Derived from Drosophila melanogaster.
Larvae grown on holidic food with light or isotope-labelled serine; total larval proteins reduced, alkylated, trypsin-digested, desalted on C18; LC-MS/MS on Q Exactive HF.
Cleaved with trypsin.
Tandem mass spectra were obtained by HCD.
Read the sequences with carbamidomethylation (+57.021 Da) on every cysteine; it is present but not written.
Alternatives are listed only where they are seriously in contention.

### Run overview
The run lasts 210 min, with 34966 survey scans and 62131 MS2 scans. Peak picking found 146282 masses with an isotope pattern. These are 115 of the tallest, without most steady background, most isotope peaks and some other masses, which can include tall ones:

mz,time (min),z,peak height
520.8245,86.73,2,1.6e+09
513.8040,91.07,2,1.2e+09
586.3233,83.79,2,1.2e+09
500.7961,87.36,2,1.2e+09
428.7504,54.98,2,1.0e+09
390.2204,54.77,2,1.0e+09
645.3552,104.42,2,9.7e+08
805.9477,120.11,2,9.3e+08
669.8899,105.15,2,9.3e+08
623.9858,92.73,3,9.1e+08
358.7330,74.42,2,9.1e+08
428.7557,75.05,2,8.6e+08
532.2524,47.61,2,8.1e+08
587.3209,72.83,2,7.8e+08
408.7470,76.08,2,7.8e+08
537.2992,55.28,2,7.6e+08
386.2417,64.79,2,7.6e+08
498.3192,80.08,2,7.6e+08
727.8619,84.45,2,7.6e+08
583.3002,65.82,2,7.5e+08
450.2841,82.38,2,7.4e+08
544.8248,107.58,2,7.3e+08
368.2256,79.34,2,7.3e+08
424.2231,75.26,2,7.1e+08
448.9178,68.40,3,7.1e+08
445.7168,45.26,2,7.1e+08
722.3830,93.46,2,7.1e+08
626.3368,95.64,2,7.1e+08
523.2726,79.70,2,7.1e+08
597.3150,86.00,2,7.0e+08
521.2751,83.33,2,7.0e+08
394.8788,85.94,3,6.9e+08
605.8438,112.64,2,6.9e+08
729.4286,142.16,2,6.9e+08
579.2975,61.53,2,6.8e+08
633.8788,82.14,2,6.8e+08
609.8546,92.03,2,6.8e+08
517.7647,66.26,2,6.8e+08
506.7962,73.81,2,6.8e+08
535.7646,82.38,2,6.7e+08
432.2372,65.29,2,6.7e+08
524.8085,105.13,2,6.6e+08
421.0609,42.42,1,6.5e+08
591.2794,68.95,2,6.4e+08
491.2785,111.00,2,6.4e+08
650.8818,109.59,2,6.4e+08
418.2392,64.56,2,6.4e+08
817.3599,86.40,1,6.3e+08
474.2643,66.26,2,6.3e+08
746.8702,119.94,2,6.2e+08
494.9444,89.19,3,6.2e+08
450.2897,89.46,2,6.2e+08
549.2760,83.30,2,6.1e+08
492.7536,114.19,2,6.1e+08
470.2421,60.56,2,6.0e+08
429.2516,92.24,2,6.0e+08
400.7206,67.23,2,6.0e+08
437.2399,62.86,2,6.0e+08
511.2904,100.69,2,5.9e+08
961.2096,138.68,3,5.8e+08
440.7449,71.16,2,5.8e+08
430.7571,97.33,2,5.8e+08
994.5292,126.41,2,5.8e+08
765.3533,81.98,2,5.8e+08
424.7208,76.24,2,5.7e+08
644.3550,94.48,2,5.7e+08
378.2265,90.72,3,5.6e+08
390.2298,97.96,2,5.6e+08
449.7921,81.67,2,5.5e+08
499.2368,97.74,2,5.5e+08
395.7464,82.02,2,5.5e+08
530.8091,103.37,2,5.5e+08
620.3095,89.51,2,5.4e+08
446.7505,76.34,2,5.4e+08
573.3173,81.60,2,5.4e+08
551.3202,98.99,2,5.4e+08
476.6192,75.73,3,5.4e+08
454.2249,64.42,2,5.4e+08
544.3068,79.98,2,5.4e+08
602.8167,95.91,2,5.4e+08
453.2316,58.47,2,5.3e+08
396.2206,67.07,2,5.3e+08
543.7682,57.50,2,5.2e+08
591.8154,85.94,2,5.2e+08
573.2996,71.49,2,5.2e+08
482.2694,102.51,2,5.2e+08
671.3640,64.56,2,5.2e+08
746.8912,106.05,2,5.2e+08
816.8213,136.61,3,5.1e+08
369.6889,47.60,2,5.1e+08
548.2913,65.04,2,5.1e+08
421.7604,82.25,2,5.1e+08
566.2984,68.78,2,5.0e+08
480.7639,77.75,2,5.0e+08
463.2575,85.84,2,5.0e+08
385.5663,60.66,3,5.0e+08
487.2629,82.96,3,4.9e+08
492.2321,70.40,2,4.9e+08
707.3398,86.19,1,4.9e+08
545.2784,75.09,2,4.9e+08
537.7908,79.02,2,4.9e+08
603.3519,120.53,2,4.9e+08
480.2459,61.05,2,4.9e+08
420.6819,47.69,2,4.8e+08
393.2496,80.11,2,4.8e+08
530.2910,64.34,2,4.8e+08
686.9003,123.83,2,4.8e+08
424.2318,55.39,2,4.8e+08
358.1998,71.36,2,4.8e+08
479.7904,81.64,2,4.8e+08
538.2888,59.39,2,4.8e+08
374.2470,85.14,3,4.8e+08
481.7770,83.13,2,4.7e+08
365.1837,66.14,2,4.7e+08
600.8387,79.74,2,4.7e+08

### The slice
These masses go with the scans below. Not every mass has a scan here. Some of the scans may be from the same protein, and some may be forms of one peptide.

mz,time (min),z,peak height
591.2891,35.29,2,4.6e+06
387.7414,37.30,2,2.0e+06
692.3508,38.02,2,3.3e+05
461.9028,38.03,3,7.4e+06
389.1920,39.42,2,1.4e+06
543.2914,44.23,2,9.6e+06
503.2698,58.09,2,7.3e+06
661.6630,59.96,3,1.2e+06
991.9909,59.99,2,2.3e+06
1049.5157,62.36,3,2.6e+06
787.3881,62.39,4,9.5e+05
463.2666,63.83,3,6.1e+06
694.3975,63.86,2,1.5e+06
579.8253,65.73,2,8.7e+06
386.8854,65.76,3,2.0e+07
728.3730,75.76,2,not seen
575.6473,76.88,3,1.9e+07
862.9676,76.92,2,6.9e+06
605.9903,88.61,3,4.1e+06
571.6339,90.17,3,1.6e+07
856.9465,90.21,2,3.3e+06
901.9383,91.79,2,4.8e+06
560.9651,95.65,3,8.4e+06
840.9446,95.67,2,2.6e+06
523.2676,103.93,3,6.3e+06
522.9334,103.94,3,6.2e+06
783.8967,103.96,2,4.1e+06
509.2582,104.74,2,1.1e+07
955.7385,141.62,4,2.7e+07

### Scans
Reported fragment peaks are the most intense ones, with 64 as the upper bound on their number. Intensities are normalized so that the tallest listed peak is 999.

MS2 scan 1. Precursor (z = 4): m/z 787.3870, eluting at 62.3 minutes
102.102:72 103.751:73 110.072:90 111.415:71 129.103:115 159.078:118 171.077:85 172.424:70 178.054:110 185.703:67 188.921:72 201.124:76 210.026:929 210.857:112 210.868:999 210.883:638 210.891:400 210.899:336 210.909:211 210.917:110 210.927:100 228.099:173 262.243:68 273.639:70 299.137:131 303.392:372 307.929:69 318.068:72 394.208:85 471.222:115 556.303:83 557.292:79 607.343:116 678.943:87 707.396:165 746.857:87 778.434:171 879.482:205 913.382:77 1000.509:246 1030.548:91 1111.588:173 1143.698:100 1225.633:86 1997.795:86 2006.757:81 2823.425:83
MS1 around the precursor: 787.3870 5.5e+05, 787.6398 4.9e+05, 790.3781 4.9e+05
Possible sequences:
1) ASSAATATASSEKGQNASATAGSTSATASTTSLAK selected as M+1: uncertain, 55%
2) other: uncertain, 45%
Interpreted peaks: 707.396 (y7), 778.434 (y8), 879.482 (y9), 1225.633 (y13), 159.078 (b2), 129.103 (y1-H2O), 201.124 (y2-NH3), 228.099 (b3-H2O), 299.137 (b4-H2O), 471.222 (b6-H2O)

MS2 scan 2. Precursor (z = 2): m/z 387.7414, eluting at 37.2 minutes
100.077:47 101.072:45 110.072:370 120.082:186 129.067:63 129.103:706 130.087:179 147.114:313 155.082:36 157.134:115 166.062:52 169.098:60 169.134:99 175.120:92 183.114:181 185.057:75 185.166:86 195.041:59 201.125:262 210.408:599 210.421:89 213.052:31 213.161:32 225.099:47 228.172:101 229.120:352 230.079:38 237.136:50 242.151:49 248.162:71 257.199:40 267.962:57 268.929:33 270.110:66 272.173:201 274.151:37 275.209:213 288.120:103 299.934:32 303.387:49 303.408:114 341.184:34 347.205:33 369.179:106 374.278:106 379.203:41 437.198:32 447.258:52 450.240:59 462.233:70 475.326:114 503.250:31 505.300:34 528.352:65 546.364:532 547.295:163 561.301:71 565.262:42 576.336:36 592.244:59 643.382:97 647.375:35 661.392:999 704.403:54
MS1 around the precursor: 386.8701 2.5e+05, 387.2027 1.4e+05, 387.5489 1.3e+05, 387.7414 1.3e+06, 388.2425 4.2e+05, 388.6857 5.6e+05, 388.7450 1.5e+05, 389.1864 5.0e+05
Possible sequences:
1) IDATVKK: secure, 99%
Interpreted peaks: 147.114 (y1), 275.209 (y2), 374.278 (y3), 475.326 (y4), 546.364 (y5), 661.392 (y6), 229.120 (b2), 129.103 (y1-H2O), 130.087 (y1-NH3), 257.199 (y2-H2O), 528.352 (y5-H2O), 643.382 (y6-H2O), 201.125 (a2), 270.110 (internal DAT-H2O), 288.120 (internal DAT)

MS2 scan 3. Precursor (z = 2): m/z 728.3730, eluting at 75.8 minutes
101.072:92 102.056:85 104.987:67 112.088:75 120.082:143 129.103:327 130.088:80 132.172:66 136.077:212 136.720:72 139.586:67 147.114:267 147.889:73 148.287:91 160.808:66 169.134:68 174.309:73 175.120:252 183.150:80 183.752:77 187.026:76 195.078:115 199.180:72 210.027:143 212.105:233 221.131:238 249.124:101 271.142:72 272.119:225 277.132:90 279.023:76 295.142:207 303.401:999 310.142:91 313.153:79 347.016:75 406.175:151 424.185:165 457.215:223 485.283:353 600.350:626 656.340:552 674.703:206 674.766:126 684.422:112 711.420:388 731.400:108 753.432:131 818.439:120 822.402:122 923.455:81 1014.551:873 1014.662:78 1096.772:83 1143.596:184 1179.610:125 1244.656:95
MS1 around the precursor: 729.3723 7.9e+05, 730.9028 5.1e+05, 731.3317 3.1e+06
Possible sequences:
1) NPTEPVSNDEIIK: secure, 99%
Interpreted peaks: 147.114 (y1), 731.400 (y6), 818.439 (y7), 1014.551 (y9), 1143.596 (y10), 1244.656 (y11), 212.105 (b2), 313.153 (b3), 129.103 (y1-H2O), 130.088 (y1-NH3), 195.078 (b2-NH3), 295.142 (b3-H2O), 424.185 (b4-H2O), 102.056 (imm. E)

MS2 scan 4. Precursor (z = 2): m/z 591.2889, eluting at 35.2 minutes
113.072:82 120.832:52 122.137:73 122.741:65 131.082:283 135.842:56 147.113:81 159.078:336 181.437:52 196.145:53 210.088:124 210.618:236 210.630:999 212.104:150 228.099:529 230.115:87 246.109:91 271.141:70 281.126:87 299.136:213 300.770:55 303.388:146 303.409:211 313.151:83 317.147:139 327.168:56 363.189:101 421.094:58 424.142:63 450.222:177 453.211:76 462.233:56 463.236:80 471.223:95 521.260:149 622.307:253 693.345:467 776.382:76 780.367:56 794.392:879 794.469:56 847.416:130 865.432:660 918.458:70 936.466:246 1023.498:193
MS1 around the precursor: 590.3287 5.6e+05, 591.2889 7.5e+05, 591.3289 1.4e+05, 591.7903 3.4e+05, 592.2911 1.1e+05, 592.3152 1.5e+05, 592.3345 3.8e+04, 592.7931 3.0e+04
Possible sequences:
1) ASSAATATASSEK: secure, 99%
Interpreted peaks: 147.113 (y1), 363.189 (y3), 450.222 (y4), 521.260 (y5), 622.307 (y6), 693.345 (y7), 794.392 (y8), 865.432 (y9), 936.466 (y10), 1023.498 (y11), 159.078 (b2), 246.109 (b3), 317.147 (b4), 776.382 (y8-H2O), 847.416 (y9-H2O), 918.458 (y10-H2O), 228.099 (b3-H2O), 299.136 (b4-H2O), 471.223 (b6-H2O), 131.082 (a2), 212.104 (internal SAA-H2O), 230.115 (internal SAA)

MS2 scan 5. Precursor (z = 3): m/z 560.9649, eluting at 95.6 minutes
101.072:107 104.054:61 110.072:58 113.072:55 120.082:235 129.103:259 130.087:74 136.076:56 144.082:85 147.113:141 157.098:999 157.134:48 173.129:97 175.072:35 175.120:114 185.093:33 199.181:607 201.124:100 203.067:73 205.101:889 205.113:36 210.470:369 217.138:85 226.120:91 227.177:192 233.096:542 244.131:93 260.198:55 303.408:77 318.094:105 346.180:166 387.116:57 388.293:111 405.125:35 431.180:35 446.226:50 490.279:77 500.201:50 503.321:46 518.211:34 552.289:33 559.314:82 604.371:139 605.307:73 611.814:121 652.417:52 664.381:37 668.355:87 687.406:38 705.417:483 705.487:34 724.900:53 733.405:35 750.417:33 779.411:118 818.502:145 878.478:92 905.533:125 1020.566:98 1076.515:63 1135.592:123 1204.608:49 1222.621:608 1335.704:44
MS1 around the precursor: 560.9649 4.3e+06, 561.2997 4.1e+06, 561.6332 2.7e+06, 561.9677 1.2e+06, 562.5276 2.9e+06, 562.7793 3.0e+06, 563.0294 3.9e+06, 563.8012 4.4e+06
Possible sequences:
1) TMLISDDSITTDKLK: secure, 99%
Interpreted peaks: 147.113 (y1), 260.198 (y2), 388.293 (y3), 503.321 (y4), 604.371 (y5), 705.417 (y6), 818.502 (y7), 905.533 (y8), 1020.566 (y9), 1135.592 (y10), 1222.621 (y11), 611.814 (y11²⁺), 1335.704 (y12), 668.355 (y12²⁺), 724.900 (y13²⁺), 233.096 (b2), 346.180 (b3), 129.103 (y1-H2O), 130.087 (y1-NH3), 687.406 (y6-H2O), 1204.608 (y11-H2O), 205.101 (a2), 173.129 (internal IS-CO), 175.072 (internal SD-CO), 199.181 (internal LI-CO), 201.124 (internal IS), 203.067 (internal SD), 227.177 (internal LI), 244.131 (internal DK), 318.094 (internal SDD), 405.125 (internal SDDS), 431.180 (internal ISDD), 446.226 (internal TTDK), 104.054 (imm. M)

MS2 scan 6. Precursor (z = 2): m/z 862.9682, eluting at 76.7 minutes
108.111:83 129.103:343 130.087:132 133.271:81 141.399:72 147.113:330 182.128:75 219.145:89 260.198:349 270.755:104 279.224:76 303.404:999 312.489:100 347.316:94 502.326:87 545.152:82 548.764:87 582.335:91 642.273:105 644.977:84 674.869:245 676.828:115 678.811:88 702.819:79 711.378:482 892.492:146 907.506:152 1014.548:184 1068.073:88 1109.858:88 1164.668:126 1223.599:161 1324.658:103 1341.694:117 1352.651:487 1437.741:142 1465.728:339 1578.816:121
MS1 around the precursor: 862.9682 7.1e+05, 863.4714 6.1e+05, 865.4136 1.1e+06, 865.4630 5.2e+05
Relative to scan 3, the neutral mass is about 269.19 Da heavier. Recurring here: scan 3's y1 and y9. Moved by the same mass: scan 3's b3 to 582.335 (b5 here).
Possible sequences:
1) IRNPTEPVSNDEIIK: secure, 99%
Interpreted peaks: 147.113 (y1), 260.198 (y2), 502.326 (y4), 1014.548 (y9), 1341.694 (y12), 582.335 (b5), 711.378 (b6), 907.506 (b8), 1223.599 (b11), 1352.651 (b12), 676.828 (b12²⁺), 1465.728 (b13), 1578.816 (b14), 129.103 (y1-H2O), 130.087 (y1-NH3), 1324.658 (y12-NH3), 1437.741 (y13-H2O), 642.273 (internal PVSNDE)

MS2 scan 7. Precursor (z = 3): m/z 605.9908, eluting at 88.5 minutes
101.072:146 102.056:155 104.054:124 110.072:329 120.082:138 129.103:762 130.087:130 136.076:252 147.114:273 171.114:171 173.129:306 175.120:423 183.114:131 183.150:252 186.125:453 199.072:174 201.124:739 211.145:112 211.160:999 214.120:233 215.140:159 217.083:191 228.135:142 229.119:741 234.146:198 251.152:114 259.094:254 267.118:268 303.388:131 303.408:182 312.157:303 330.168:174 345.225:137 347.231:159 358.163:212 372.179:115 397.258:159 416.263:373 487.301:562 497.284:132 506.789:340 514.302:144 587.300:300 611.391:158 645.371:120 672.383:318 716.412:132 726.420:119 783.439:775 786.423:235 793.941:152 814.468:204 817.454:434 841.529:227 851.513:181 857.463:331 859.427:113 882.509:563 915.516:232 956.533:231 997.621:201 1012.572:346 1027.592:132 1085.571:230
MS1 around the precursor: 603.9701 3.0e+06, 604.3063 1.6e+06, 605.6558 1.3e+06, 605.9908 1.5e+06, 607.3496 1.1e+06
Possible sequences:
1) VEEIMKEVANGQAAAVR selected as M+1: secure, 99%
Interpreted peaks: 175.120 (y1), 345.225 (y3), 416.263 (y4), 487.301 (y5), 672.383 (y7), 786.423 (y8), 857.463 (y9), 956.533 (y10), 1085.571 (y11), 229.119 (b2), 358.163 (b3), 859.427 (b7), 201.124 (a2), 330.168 (a3), 214.120 (internal AAA), 372.179 (internal EEI), 101.072 (imm. Q), 102.056 (imm. E), 104.054 (imm. M)

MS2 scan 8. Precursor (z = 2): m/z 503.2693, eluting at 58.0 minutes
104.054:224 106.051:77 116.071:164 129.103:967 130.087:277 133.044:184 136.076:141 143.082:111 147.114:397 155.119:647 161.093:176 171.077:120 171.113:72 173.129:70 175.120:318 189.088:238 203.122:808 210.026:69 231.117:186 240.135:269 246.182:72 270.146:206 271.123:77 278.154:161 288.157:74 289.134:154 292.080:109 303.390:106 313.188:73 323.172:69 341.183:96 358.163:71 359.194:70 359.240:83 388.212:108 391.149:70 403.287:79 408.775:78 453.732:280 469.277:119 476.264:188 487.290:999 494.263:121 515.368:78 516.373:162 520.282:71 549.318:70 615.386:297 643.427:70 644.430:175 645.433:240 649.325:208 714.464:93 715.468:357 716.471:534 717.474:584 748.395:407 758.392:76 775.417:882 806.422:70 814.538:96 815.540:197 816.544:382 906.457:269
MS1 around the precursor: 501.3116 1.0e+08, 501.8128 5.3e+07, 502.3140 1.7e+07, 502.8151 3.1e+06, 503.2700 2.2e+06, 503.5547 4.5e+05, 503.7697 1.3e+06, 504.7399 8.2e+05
Possible sequences:
1) EKVEEIMK: probable, 90%
Interpreted peaks: 147.114 (y1), 278.154 (y2), 520.282 (y4), 649.325 (y5), 748.395 (y6), 129.103 (y1-H2O), 130.087 (y1-NH3), 240.135 (b2-H2O), 494.263 (precursor-H2O²⁺), 104.054 (imm. M)

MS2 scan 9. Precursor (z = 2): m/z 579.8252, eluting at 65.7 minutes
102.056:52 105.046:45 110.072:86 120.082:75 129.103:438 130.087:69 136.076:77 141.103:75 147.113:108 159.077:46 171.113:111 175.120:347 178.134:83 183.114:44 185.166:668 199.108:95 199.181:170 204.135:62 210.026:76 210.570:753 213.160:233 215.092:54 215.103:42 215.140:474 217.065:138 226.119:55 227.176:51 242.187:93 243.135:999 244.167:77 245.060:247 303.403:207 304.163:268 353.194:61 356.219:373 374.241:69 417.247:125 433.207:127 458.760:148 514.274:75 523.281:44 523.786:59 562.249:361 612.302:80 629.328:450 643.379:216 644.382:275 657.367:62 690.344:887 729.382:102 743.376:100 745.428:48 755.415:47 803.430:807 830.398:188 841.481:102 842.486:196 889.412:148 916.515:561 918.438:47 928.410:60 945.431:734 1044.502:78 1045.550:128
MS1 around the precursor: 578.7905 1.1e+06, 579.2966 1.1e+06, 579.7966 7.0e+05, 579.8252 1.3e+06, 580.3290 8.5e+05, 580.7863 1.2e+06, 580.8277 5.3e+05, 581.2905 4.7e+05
Possible sequences:
1) IEIIKEEER: secure, 99%
Interpreted peaks: 175.120 (y1), 304.163 (y2), 433.207 (y3), 562.249 (y4), 690.344 (y5), 803.430 (y6), 916.515 (y7), 458.760 (y7²⁺), 1045.550 (y8), 523.281 (y8²⁺), 243.135 (b2), 356.219 (b3), 514.274 (y8-H2O²⁺), 215.140 (a2), 199.181 (internal II-CO), 227.176 (internal II), 242.187 (internal IK), 102.056 (imm. E)

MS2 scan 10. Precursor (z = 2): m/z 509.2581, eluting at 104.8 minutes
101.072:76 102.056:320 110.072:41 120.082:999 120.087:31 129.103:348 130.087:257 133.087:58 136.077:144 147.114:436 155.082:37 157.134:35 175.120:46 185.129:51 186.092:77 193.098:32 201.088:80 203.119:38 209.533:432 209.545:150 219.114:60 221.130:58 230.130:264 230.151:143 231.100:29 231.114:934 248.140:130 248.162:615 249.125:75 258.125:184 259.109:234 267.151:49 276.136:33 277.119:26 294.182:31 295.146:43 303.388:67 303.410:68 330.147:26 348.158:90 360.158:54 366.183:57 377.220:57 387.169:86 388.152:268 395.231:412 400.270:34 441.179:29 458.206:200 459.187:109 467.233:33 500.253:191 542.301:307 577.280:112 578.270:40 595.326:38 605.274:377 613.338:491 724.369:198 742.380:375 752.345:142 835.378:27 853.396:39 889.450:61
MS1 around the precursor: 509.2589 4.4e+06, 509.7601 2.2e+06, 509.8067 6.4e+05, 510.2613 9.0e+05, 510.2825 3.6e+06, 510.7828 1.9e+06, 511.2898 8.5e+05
Possible sequences:
1) QFEAFFTK: secure, 99%
Interpreted peaks: 147.114 (y1), 248.162 (y2), 395.231 (y3), 542.301 (y4), 613.338 (y5), 742.380 (y6), 889.450 (y7), 276.136 (b2), 129.103 (y1-H2O), 130.087 (y1-NH3), 230.151 (y2-H2O), 377.220 (y3-H2O), 595.326 (y5-H2O), 724.369 (y6-H2O), 258.125 (b2-H2O), 259.109 (b2-NH3), 387.169 (b3-H2O), 388.152 (b3-NH3), 458.206 (b4-H2O), 459.187 (b4-NH3), 605.274 (b5-H2O), 752.345 (b6-H2O), 853.396 (b7-H2O), 101.072 (a1), 248.140 (a2), 500.253 (precursor-H2O²⁺), 201.088 (internal EA), 219.114 (internal AF), 221.130 (internal FT-CO), 231.114 (internal FT-H2O), 249.125 (internal FT), 267.151 (internal FF-CO), 277.119 (internal FE), 295.146 (internal FF), 330.147 (internal FEA-H2O), 348.158 (internal FEA), 366.183 (internal AFF), 467.233 (internal AFFT), 102.056 (imm. E), 120.082 (imm. F)

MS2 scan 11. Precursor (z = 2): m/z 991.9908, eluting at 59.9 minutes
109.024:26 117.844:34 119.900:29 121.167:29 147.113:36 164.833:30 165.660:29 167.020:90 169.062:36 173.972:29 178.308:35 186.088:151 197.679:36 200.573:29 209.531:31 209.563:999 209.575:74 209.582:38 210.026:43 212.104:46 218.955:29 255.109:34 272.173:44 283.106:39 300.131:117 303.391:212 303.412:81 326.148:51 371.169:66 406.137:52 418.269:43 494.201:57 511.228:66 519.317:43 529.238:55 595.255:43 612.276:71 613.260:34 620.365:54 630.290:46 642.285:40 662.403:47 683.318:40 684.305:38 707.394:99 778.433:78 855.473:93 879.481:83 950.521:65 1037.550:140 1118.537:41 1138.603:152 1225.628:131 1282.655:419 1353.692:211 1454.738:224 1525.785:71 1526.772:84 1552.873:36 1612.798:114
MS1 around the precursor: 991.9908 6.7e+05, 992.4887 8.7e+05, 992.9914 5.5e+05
Possible sequences:
1) GQNASATAGSTSATASTTSLAK: secure, 99%
Interpreted peaks: 147.113 (y1), 418.269 (y4), 519.317 (y5), 620.365 (y6), 707.394 (y7), 778.433 (y8), 879.481 (y9), 950.521 (y10), 1037.550 (y11), 1138.603 (y12), 1225.628 (y13), 1282.655 (y14), 1353.692 (y15), 1454.738 (y16), 1525.785 (y17), 1612.798 (y18), 186.088 (b2), 300.131 (b3), 371.169 (b4), 529.238 (b6), 630.290 (b7), 169.062 (b2-NH3), 283.106 (b3-NH3), 511.228 (b6-H2O), 612.276 (b7-H2O), 613.260 (b7-NH3), 683.318 (b8-H2O)

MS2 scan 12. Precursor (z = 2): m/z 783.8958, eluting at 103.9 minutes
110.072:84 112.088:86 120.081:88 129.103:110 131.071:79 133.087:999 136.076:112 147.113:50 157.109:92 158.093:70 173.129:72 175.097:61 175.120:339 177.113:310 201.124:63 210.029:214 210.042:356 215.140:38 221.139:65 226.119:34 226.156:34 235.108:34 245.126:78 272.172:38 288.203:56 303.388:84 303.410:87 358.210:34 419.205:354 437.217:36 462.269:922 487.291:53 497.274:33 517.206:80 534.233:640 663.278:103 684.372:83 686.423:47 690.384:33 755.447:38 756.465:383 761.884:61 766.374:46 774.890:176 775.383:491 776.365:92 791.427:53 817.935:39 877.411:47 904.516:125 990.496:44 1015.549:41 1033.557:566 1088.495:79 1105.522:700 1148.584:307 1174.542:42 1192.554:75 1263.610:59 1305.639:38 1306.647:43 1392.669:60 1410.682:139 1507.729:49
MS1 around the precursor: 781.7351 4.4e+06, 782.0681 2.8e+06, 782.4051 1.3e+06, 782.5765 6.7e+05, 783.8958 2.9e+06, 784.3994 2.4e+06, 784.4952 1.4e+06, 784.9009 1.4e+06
Possible sequences:
1) RFDDEITLDSLSR: secure, 99%
Interpreted peaks: 175.120 (y1), 462.269 (y4), 690.384 (y6), 791.427 (y7), 904.516 (y8), 1033.557 (y9), 1148.584 (y10), 1263.610 (y11), 1410.682 (y12), 419.205 (b3), 534.233 (b4), 663.278 (b5), 776.365 (b6), 877.411 (b7), 990.496 (b8), 1105.522 (b9), 1192.554 (b10), 1305.639 (b11), 1392.669 (b12), 157.109 (y1-H2O), 158.093 (y1-NH3), 245.126 (y2-NH3), 358.210 (y3-NH3), 1015.549 (y9-H2O), 517.206 (b4-NH3), 1088.495 (b9-NH3), 1174.542 (b10-H2O), 774.890 (precursor-H2O²⁺), 775.383 (precursor-NH3²⁺), 173.129 (internal SL-CO), 201.124 (internal SL), 215.140 (internal IT), 112.088 (imm. R-NH3), 120.081 (imm. F), 1306.647 (b11+i)

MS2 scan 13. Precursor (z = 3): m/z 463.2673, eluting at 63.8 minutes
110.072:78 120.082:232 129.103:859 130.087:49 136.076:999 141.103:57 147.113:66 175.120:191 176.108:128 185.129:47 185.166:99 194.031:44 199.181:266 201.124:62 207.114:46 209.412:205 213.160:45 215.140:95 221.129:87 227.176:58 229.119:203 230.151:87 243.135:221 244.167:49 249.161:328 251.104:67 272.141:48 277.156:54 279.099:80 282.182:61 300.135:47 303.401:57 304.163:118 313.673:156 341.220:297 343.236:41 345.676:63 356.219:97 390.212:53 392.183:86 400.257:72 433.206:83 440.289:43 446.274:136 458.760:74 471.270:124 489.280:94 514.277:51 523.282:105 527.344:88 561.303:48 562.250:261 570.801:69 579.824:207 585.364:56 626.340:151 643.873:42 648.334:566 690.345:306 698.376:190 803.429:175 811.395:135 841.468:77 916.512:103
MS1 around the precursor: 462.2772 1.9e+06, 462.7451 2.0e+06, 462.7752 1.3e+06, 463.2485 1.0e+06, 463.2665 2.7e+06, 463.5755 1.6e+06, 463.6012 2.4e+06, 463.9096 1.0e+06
Against scan 9, this peptide measures about 229.14 Da heavier. Shared peaks include that scan's y2, y3, y4, y5, y6, y7, y7²⁺ and y8²⁺. Moved by the same mass: that scan's b3 to 585.364 (b5 here).
Possible sequences:
1) TKIEIIKEEER: secure, 99%
Interpreted peaks: 175.120 (y1), 304.163 (y2), 433.206 (y3), 562.250 (y4), 690.345 (y5), 345.676 (y5²⁺), 803.429 (y6), 916.512 (y7), 458.760 (y7²⁺), 523.282 (y8²⁺), 579.824 (y9²⁺), 643.873 (y10²⁺), 230.151 (b2), 343.236 (b3), 585.364 (b5), 514.277 (y8-H2O²⁺), 356.219 (internal IEI)

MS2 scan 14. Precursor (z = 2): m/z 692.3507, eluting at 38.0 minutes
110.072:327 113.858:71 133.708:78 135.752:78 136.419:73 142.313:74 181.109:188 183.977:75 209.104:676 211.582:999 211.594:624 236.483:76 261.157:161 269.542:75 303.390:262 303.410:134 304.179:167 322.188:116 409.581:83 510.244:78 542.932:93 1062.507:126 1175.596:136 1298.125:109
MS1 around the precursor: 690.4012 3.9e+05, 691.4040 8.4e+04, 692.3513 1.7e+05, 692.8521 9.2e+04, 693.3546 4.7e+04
Possible sequences:
1) HAIGESEGKVDNK: probable, 90%
Interpreted peaks: 261.157 (y2), 1062.507 (y10), 1175.596 (y11), 209.104 (b2), 322.188 (b3), 304.179 (b3-H2O), 181.109 (a2), 110.072 (imm. H)

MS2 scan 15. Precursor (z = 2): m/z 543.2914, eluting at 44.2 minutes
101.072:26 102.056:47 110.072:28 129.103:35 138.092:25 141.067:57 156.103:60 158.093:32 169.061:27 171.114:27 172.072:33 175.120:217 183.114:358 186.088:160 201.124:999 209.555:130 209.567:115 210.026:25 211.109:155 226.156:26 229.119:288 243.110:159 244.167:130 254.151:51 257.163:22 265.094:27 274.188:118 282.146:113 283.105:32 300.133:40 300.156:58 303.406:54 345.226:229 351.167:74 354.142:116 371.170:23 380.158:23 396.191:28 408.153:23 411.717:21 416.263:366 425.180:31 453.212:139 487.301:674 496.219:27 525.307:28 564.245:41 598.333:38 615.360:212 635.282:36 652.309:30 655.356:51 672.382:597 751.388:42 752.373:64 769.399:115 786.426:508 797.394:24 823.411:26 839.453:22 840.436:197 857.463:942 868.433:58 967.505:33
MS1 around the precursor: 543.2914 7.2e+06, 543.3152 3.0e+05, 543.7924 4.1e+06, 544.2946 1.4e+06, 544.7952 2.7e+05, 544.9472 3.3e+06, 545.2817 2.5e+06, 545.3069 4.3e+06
Possible sequences:
1) EVANGQAAAVR: secure, 99%
Interpreted peaks: 175.120 (y1), 274.188 (y2), 345.226 (y3), 416.263 (y4), 487.301 (y5), 615.360 (y6), 672.382 (y7), 786.426 (y8), 857.463 (y9), 229.119 (b2), 300.156 (b3), 158.093 (y1-NH3), 257.163 (y2-NH3), 598.333 (y6-NH3), 655.356 (y7-NH3), 769.399 (y8-NH3), 840.436 (y9-NH3), 211.109 (b2-H2O), 282.146 (b3-H2O), 396.191 (b4-H2O), 453.212 (b5-H2O), 652.309 (b7-H2O), 102.056 (a1), 201.124 (a2), 171.114 (internal VA), 172.072 (internal NG), 186.088 (internal AN), 243.110 (internal ANG), 300.133 (internal NGQ), 371.170 (internal ANGQ), 101.072 (imm. Q)

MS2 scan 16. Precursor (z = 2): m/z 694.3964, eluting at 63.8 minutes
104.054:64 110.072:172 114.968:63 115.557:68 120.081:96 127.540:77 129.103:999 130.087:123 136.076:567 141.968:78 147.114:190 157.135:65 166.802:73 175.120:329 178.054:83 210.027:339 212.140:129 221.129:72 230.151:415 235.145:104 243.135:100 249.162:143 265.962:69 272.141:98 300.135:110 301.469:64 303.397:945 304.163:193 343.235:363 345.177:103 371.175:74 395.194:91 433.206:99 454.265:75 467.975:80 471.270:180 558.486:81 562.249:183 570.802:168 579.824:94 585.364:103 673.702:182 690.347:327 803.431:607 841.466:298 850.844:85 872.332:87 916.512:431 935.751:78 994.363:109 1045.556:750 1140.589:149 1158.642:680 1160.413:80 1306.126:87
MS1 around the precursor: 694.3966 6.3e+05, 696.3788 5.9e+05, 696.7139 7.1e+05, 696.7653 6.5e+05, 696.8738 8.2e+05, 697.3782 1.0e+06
Same neutral mass as scan 13, at another charge and at about the same time. The peaks in common include scan 13's y1, y2, y3, y4, y5, y6, y7 and y9²⁺.
Possible sequences:
1) TKIEIIKEEER: secure, 99%
Interpreted peaks: 175.120 (y1), 304.163 (y2), 433.206 (y3), 562.249 (y4), 690.347 (y5), 803.431 (y6), 916.512 (y7), 1045.556 (y8), 1158.642 (y9), 579.824 (y9²⁺), 230.151 (b2), 343.235 (b3), 585.364 (b5), 212.140 (b2-H2O), 454.265 (b4-H2O), 243.135 (internal IE)

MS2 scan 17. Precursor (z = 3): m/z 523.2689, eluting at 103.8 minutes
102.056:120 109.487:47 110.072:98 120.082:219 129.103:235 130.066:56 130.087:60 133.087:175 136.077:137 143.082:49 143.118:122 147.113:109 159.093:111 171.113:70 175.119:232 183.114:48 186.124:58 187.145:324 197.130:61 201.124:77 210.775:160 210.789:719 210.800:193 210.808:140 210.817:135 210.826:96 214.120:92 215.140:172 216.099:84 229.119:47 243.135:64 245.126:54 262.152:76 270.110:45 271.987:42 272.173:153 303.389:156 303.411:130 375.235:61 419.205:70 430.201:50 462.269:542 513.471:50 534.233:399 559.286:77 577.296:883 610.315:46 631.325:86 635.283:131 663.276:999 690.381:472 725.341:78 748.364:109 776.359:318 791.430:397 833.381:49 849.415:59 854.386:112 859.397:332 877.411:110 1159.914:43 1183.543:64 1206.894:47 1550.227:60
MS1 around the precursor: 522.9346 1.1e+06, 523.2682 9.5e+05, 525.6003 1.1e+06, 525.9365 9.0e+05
Possible sequences:
1) RFDDEITLDSLSR selected as M+1: secure, 99%
Interpreted peaks: 175.119 (y1), 262.152 (y2), 375.235 (y3), 462.269 (y4), 577.296 (y5), 690.381 (y6), 791.430 (y7), 419.205 (b3), 534.233 (b4), 663.276 (b5), 776.359 (b6), 877.411 (b7), 245.126 (y2-NH3), 559.286 (y5-H2O), 859.397 (b7-H2O), 430.201 (b7-H2O²⁺), 635.283 (a5), 748.364 (a6), 849.415 (a7), 183.114 (internal SL-H2O), 187.145 (internal IT-CO), 197.130 (internal IT-H2O), 201.124 (internal SL), 215.140 (internal IT), 229.119 (internal LD), 243.135 (internal EI), 102.056 (imm. E), 120.082 (imm. F)

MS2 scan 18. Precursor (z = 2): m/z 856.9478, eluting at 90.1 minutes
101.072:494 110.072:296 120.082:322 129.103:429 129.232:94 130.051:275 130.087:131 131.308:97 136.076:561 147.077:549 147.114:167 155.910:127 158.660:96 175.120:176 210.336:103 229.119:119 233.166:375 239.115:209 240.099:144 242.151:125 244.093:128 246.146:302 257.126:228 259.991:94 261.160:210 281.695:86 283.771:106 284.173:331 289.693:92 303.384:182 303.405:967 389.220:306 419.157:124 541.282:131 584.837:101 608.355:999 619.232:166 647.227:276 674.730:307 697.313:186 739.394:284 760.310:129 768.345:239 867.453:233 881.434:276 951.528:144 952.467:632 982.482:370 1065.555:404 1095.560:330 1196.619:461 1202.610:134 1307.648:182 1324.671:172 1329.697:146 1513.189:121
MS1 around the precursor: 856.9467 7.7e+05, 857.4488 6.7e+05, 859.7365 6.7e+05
Possible sequences:
1) FLQQTLDQMPVQHK: secure, 99%
Interpreted peaks: 147.114 (y1), 284.173 (y2), 608.355 (y5), 739.394 (y6), 867.453 (y7), 982.482 (y8), 1095.560 (y9), 1196.619 (y10), 1324.671 (y11), 261.160 (b2), 389.220 (b3), 129.103 (y1-H2O), 130.087 (y1-NH3), 1307.648 (y11-NH3), 233.166 (a2), 101.072 (imm. Q), 110.072 (imm. H), 120.082 (imm. F)

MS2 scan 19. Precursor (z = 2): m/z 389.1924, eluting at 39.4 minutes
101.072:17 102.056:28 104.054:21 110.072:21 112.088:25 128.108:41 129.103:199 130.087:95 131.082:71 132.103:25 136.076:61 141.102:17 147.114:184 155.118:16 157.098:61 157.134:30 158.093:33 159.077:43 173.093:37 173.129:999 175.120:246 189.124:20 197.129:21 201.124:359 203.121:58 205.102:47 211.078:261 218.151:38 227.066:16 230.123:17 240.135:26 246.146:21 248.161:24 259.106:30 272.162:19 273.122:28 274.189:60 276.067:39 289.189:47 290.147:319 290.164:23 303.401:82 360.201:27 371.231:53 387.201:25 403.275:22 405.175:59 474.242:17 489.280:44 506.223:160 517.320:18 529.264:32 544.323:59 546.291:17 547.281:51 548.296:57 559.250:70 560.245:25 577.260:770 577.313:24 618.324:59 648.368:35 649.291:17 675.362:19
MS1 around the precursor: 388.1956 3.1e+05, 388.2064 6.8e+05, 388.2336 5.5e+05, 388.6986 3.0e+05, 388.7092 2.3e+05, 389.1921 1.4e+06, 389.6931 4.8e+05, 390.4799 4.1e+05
Possible sequences:
1) SLATDDR: secure, 99%
Interpreted peaks: 175.120 (y1), 290.147 (y2), 405.175 (y3), 506.223 (y4), 577.260 (y5), 201.124 (b2), 272.162 (b3), 158.093 (y1-NH3), 273.122 (y2-NH3), 559.250 (y5-H2O), 173.129 (a2), 173.093 (internal AT), 112.088 (imm. R-NH3)

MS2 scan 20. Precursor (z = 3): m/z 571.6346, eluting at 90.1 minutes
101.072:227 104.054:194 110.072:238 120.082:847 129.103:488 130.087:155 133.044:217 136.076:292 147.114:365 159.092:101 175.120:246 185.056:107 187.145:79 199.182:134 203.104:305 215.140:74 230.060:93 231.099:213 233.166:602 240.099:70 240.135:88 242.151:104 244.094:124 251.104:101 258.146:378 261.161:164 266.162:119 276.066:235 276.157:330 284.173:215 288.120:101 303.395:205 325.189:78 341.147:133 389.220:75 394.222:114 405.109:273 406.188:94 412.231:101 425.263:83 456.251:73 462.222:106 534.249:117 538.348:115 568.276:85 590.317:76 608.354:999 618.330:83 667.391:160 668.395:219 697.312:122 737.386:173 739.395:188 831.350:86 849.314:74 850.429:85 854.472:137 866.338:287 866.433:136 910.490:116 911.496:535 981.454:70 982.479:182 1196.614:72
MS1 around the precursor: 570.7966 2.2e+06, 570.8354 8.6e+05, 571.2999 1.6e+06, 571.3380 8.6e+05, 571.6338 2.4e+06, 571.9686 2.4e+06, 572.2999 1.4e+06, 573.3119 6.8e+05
The same neutral mass as scan 18, in a different charge state and at about the same time. The peaks in common include that scan's b2, b3, y1, y2, y5, y6, y8 and y10.
Possible sequences:
1) FLQQTLDQMPVQHK: secure, 99%
Interpreted peaks: 147.114 (y1), 284.173 (y2), 412.231 (y3), 608.354 (y5), 739.395 (y6), 982.479 (y8), 1196.614 (y10), 261.161 (b2), 389.220 (b3), 618.330 (b5), 129.103 (y1-H2O), 130.087 (y1-NH3), 266.162 (y2-H2O), 394.222 (y3-H2O), 850.429 (y7-NH3), 233.166 (a2), 325.189 (internal PVQ), 101.072 (imm. Q), 104.054 (imm. M), 110.072 (imm. H), 120.082 (imm. F)
Probably mixed in: TEGWEILHR (2+, m/z 570.80): 175.120 (y1), 231.099 (b2), 288.120 (b3), 425.263 (y3), 538.348 (y4), 667.391 (y5), 910.490 (y7)

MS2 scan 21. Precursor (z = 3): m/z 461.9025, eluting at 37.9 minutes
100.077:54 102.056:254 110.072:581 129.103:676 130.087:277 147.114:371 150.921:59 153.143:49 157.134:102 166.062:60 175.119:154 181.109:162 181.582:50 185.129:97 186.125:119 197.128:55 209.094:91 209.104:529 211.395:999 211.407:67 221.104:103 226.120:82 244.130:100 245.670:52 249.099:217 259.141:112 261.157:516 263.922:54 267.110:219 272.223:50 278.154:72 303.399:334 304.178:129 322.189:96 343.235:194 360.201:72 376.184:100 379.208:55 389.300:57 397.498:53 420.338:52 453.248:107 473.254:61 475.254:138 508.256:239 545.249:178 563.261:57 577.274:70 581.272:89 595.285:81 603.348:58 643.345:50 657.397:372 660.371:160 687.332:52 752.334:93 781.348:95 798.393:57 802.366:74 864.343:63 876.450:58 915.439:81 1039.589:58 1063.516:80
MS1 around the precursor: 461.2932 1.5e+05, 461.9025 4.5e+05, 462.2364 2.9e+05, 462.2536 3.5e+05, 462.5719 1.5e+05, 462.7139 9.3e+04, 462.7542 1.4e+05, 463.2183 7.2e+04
Same neutral mass as scan 14, at another charge and at about the same time. The peaks in common include scan 14's b2, b3 and y2.
Possible sequences:
1) HAIGESEGKVDNK: secure, 99%
Interpreted peaks: 147.114 (y1), 261.157 (y2), 376.184 (y3), 475.254 (y4), 603.348 (y5), 660.371 (y6), 876.450 (y8), 209.104 (b2), 322.189 (b3), 379.208 (b4), 508.256 (b5), 595.285 (b6), 781.348 (b8), 129.103 (y1-H2O), 130.087 (y1-NH3), 244.130 (y2-NH3), 643.345 (y6-NH3), 304.178 (b3-H2O), 577.274 (b6-H2O), 181.109 (a2), 102.056 (imm. E), 110.072 (imm. H)

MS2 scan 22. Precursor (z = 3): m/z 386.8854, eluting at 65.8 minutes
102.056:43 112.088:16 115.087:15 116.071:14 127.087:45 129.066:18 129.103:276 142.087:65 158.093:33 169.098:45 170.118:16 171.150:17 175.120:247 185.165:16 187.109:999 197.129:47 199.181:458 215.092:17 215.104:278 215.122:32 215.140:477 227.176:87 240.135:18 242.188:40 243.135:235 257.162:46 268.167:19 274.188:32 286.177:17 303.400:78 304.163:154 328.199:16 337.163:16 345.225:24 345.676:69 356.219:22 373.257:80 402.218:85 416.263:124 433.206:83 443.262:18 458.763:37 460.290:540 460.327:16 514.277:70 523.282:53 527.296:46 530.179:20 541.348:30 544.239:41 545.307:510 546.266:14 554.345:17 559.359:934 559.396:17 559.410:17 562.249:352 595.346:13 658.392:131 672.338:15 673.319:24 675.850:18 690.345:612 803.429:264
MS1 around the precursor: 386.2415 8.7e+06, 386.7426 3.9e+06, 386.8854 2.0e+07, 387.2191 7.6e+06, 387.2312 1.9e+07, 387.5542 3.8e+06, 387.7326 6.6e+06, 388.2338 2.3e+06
Same neutral mass as scan 9, in a different charge state and at about the same time. Shared peaks include scan 9's y1, y2, y3, y4, y5, y6, y7²⁺ and y8²⁺.
Possible sequences:
1) IEIIKEEER: secure, 99%
Interpreted peaks: 175.120 (y1), 304.163 (y2), 433.206 (y3), 562.249 (y4), 690.345 (y5), 345.676 (y5²⁺), 803.429 (y6), 402.218 (y6²⁺), 458.763 (y7²⁺), 523.282 (y8²⁺), 243.135 (b2), 356.219 (b3), 158.093 (y1-NH3), 544.239 (y4-H2O), 672.338 (y5-H2O), 673.319 (y5-NH3), 337.163 (y5-NH3²⁺), 514.277 (y8-H2O²⁺), 215.140 (a2), 102.056 (imm. E), 112.088 (imm. R-NH3)
Probably mixed in: IIEAGLR (2+, m/z 386.24): 227.176 (b2), 345.225 (y3), 416.263 (y4), 545.307 (y5), 658.392 (y6)

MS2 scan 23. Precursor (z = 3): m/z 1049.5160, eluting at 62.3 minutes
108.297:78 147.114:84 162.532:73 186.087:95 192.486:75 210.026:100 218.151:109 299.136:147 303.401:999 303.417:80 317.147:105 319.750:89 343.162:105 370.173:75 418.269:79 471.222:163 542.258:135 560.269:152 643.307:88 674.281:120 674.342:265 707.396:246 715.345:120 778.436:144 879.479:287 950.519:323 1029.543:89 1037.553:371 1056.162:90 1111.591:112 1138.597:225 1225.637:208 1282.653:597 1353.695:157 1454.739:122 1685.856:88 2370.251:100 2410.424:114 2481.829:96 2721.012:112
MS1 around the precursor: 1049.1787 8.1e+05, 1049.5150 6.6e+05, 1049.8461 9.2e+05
Possible sequences:
1) ASSAATATASSEKGQNASATAGSTSATASTTSLAK selected as M+1: probable, 85%
2) other: outside chance, 15%
Interpreted peaks: 147.114 (y1), 218.151 (y2), 418.269 (y4), 707.396 (y7), 778.436 (y8), 879.479 (y9), 950.519 (y10), 1037.553 (y11), 1138.597 (y12), 1225.637 (y13), 1282.653 (y14), 1353.695 (y15), 1454.739 (y16), 317.147 (b4), 560.269 (b7), 299.136 (b4-H2O), 370.173 (b5-H2O), 471.222 (b6-H2O), 542.258 (b7-H2O), 643.307 (b8-H2O), 186.087 (internal GQ)

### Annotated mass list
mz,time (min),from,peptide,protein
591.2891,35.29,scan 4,ASSAATATASSEK,Letm1
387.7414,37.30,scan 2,IDATVKK,Letm1
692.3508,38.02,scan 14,HAIGESEGKVDNK,Letm1
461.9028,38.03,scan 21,HAIGESEGKVDNK,Letm1
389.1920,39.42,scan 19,SLATDDR,Letm1
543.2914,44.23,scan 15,EVANGQAAAVR,Letm1
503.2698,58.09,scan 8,EKVEEIMK,Letm1
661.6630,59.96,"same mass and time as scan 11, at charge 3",GQNASATAGSTSATASTTSLAK,Letm1
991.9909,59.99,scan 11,GQNASATAGSTSATASTTSLAK,Letm1
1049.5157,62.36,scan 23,ASSAATATASSEKGQNASATAGSTSATASTTSLAK selected as M+1,Letm1
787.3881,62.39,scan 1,ASSAATATASSEKGQNASATAGSTSATASTTSLAK selected as M+1 (uncertain),"Letm1, if the peptide is right"
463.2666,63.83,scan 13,TKIEIIKEEER,Letm1
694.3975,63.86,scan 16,TKIEIIKEEER,Letm1
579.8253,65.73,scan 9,IEIIKEEER,Letm1
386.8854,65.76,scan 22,IEIIKEEER,Letm1
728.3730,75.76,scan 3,NPTEPVSNDEIIK,Letm1
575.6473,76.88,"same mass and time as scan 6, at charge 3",IRNPTEPVSNDEIIK,Letm1
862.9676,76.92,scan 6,IRNPTEPVSNDEIIK,Letm1
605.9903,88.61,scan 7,VEEIMKEVANGQAAAVR selected as M+1,Letm1
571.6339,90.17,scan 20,FLQQTLDQMPVQHK,Letm1
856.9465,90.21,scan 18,FLQQTLDQMPVQHK,Letm1
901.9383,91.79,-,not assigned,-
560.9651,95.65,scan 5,TMLISDDSITTDKLK,Letm1
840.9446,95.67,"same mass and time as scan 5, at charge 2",TMLISDDSITTDKLK,Letm1
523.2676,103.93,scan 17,RFDDEITLDSLSR selected as M+1,Letm1
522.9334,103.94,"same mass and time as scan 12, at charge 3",RFDDEITLDSLSR,Letm1
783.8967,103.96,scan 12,RFDDEITLDSLSR,Letm1
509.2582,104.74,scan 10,QFEAFFTK,Letm1
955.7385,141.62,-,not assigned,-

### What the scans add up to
- Scans 2, 3, 4, 5, 6, 7, 8, 9, 10, 11, 12, 13, 14, 15, 16, 17, 18, 19, 20, 21, 22 and 23: 17 peptides of Mitochondrial proton/calcium exchanger protein (Letm1, P91927). These scans cover residues 102-108, 115-168, 291-304, 313-335, 339-351, 382-388, 448-462 and 478-501 of its 1013 residues. Scan 1 may belong here too.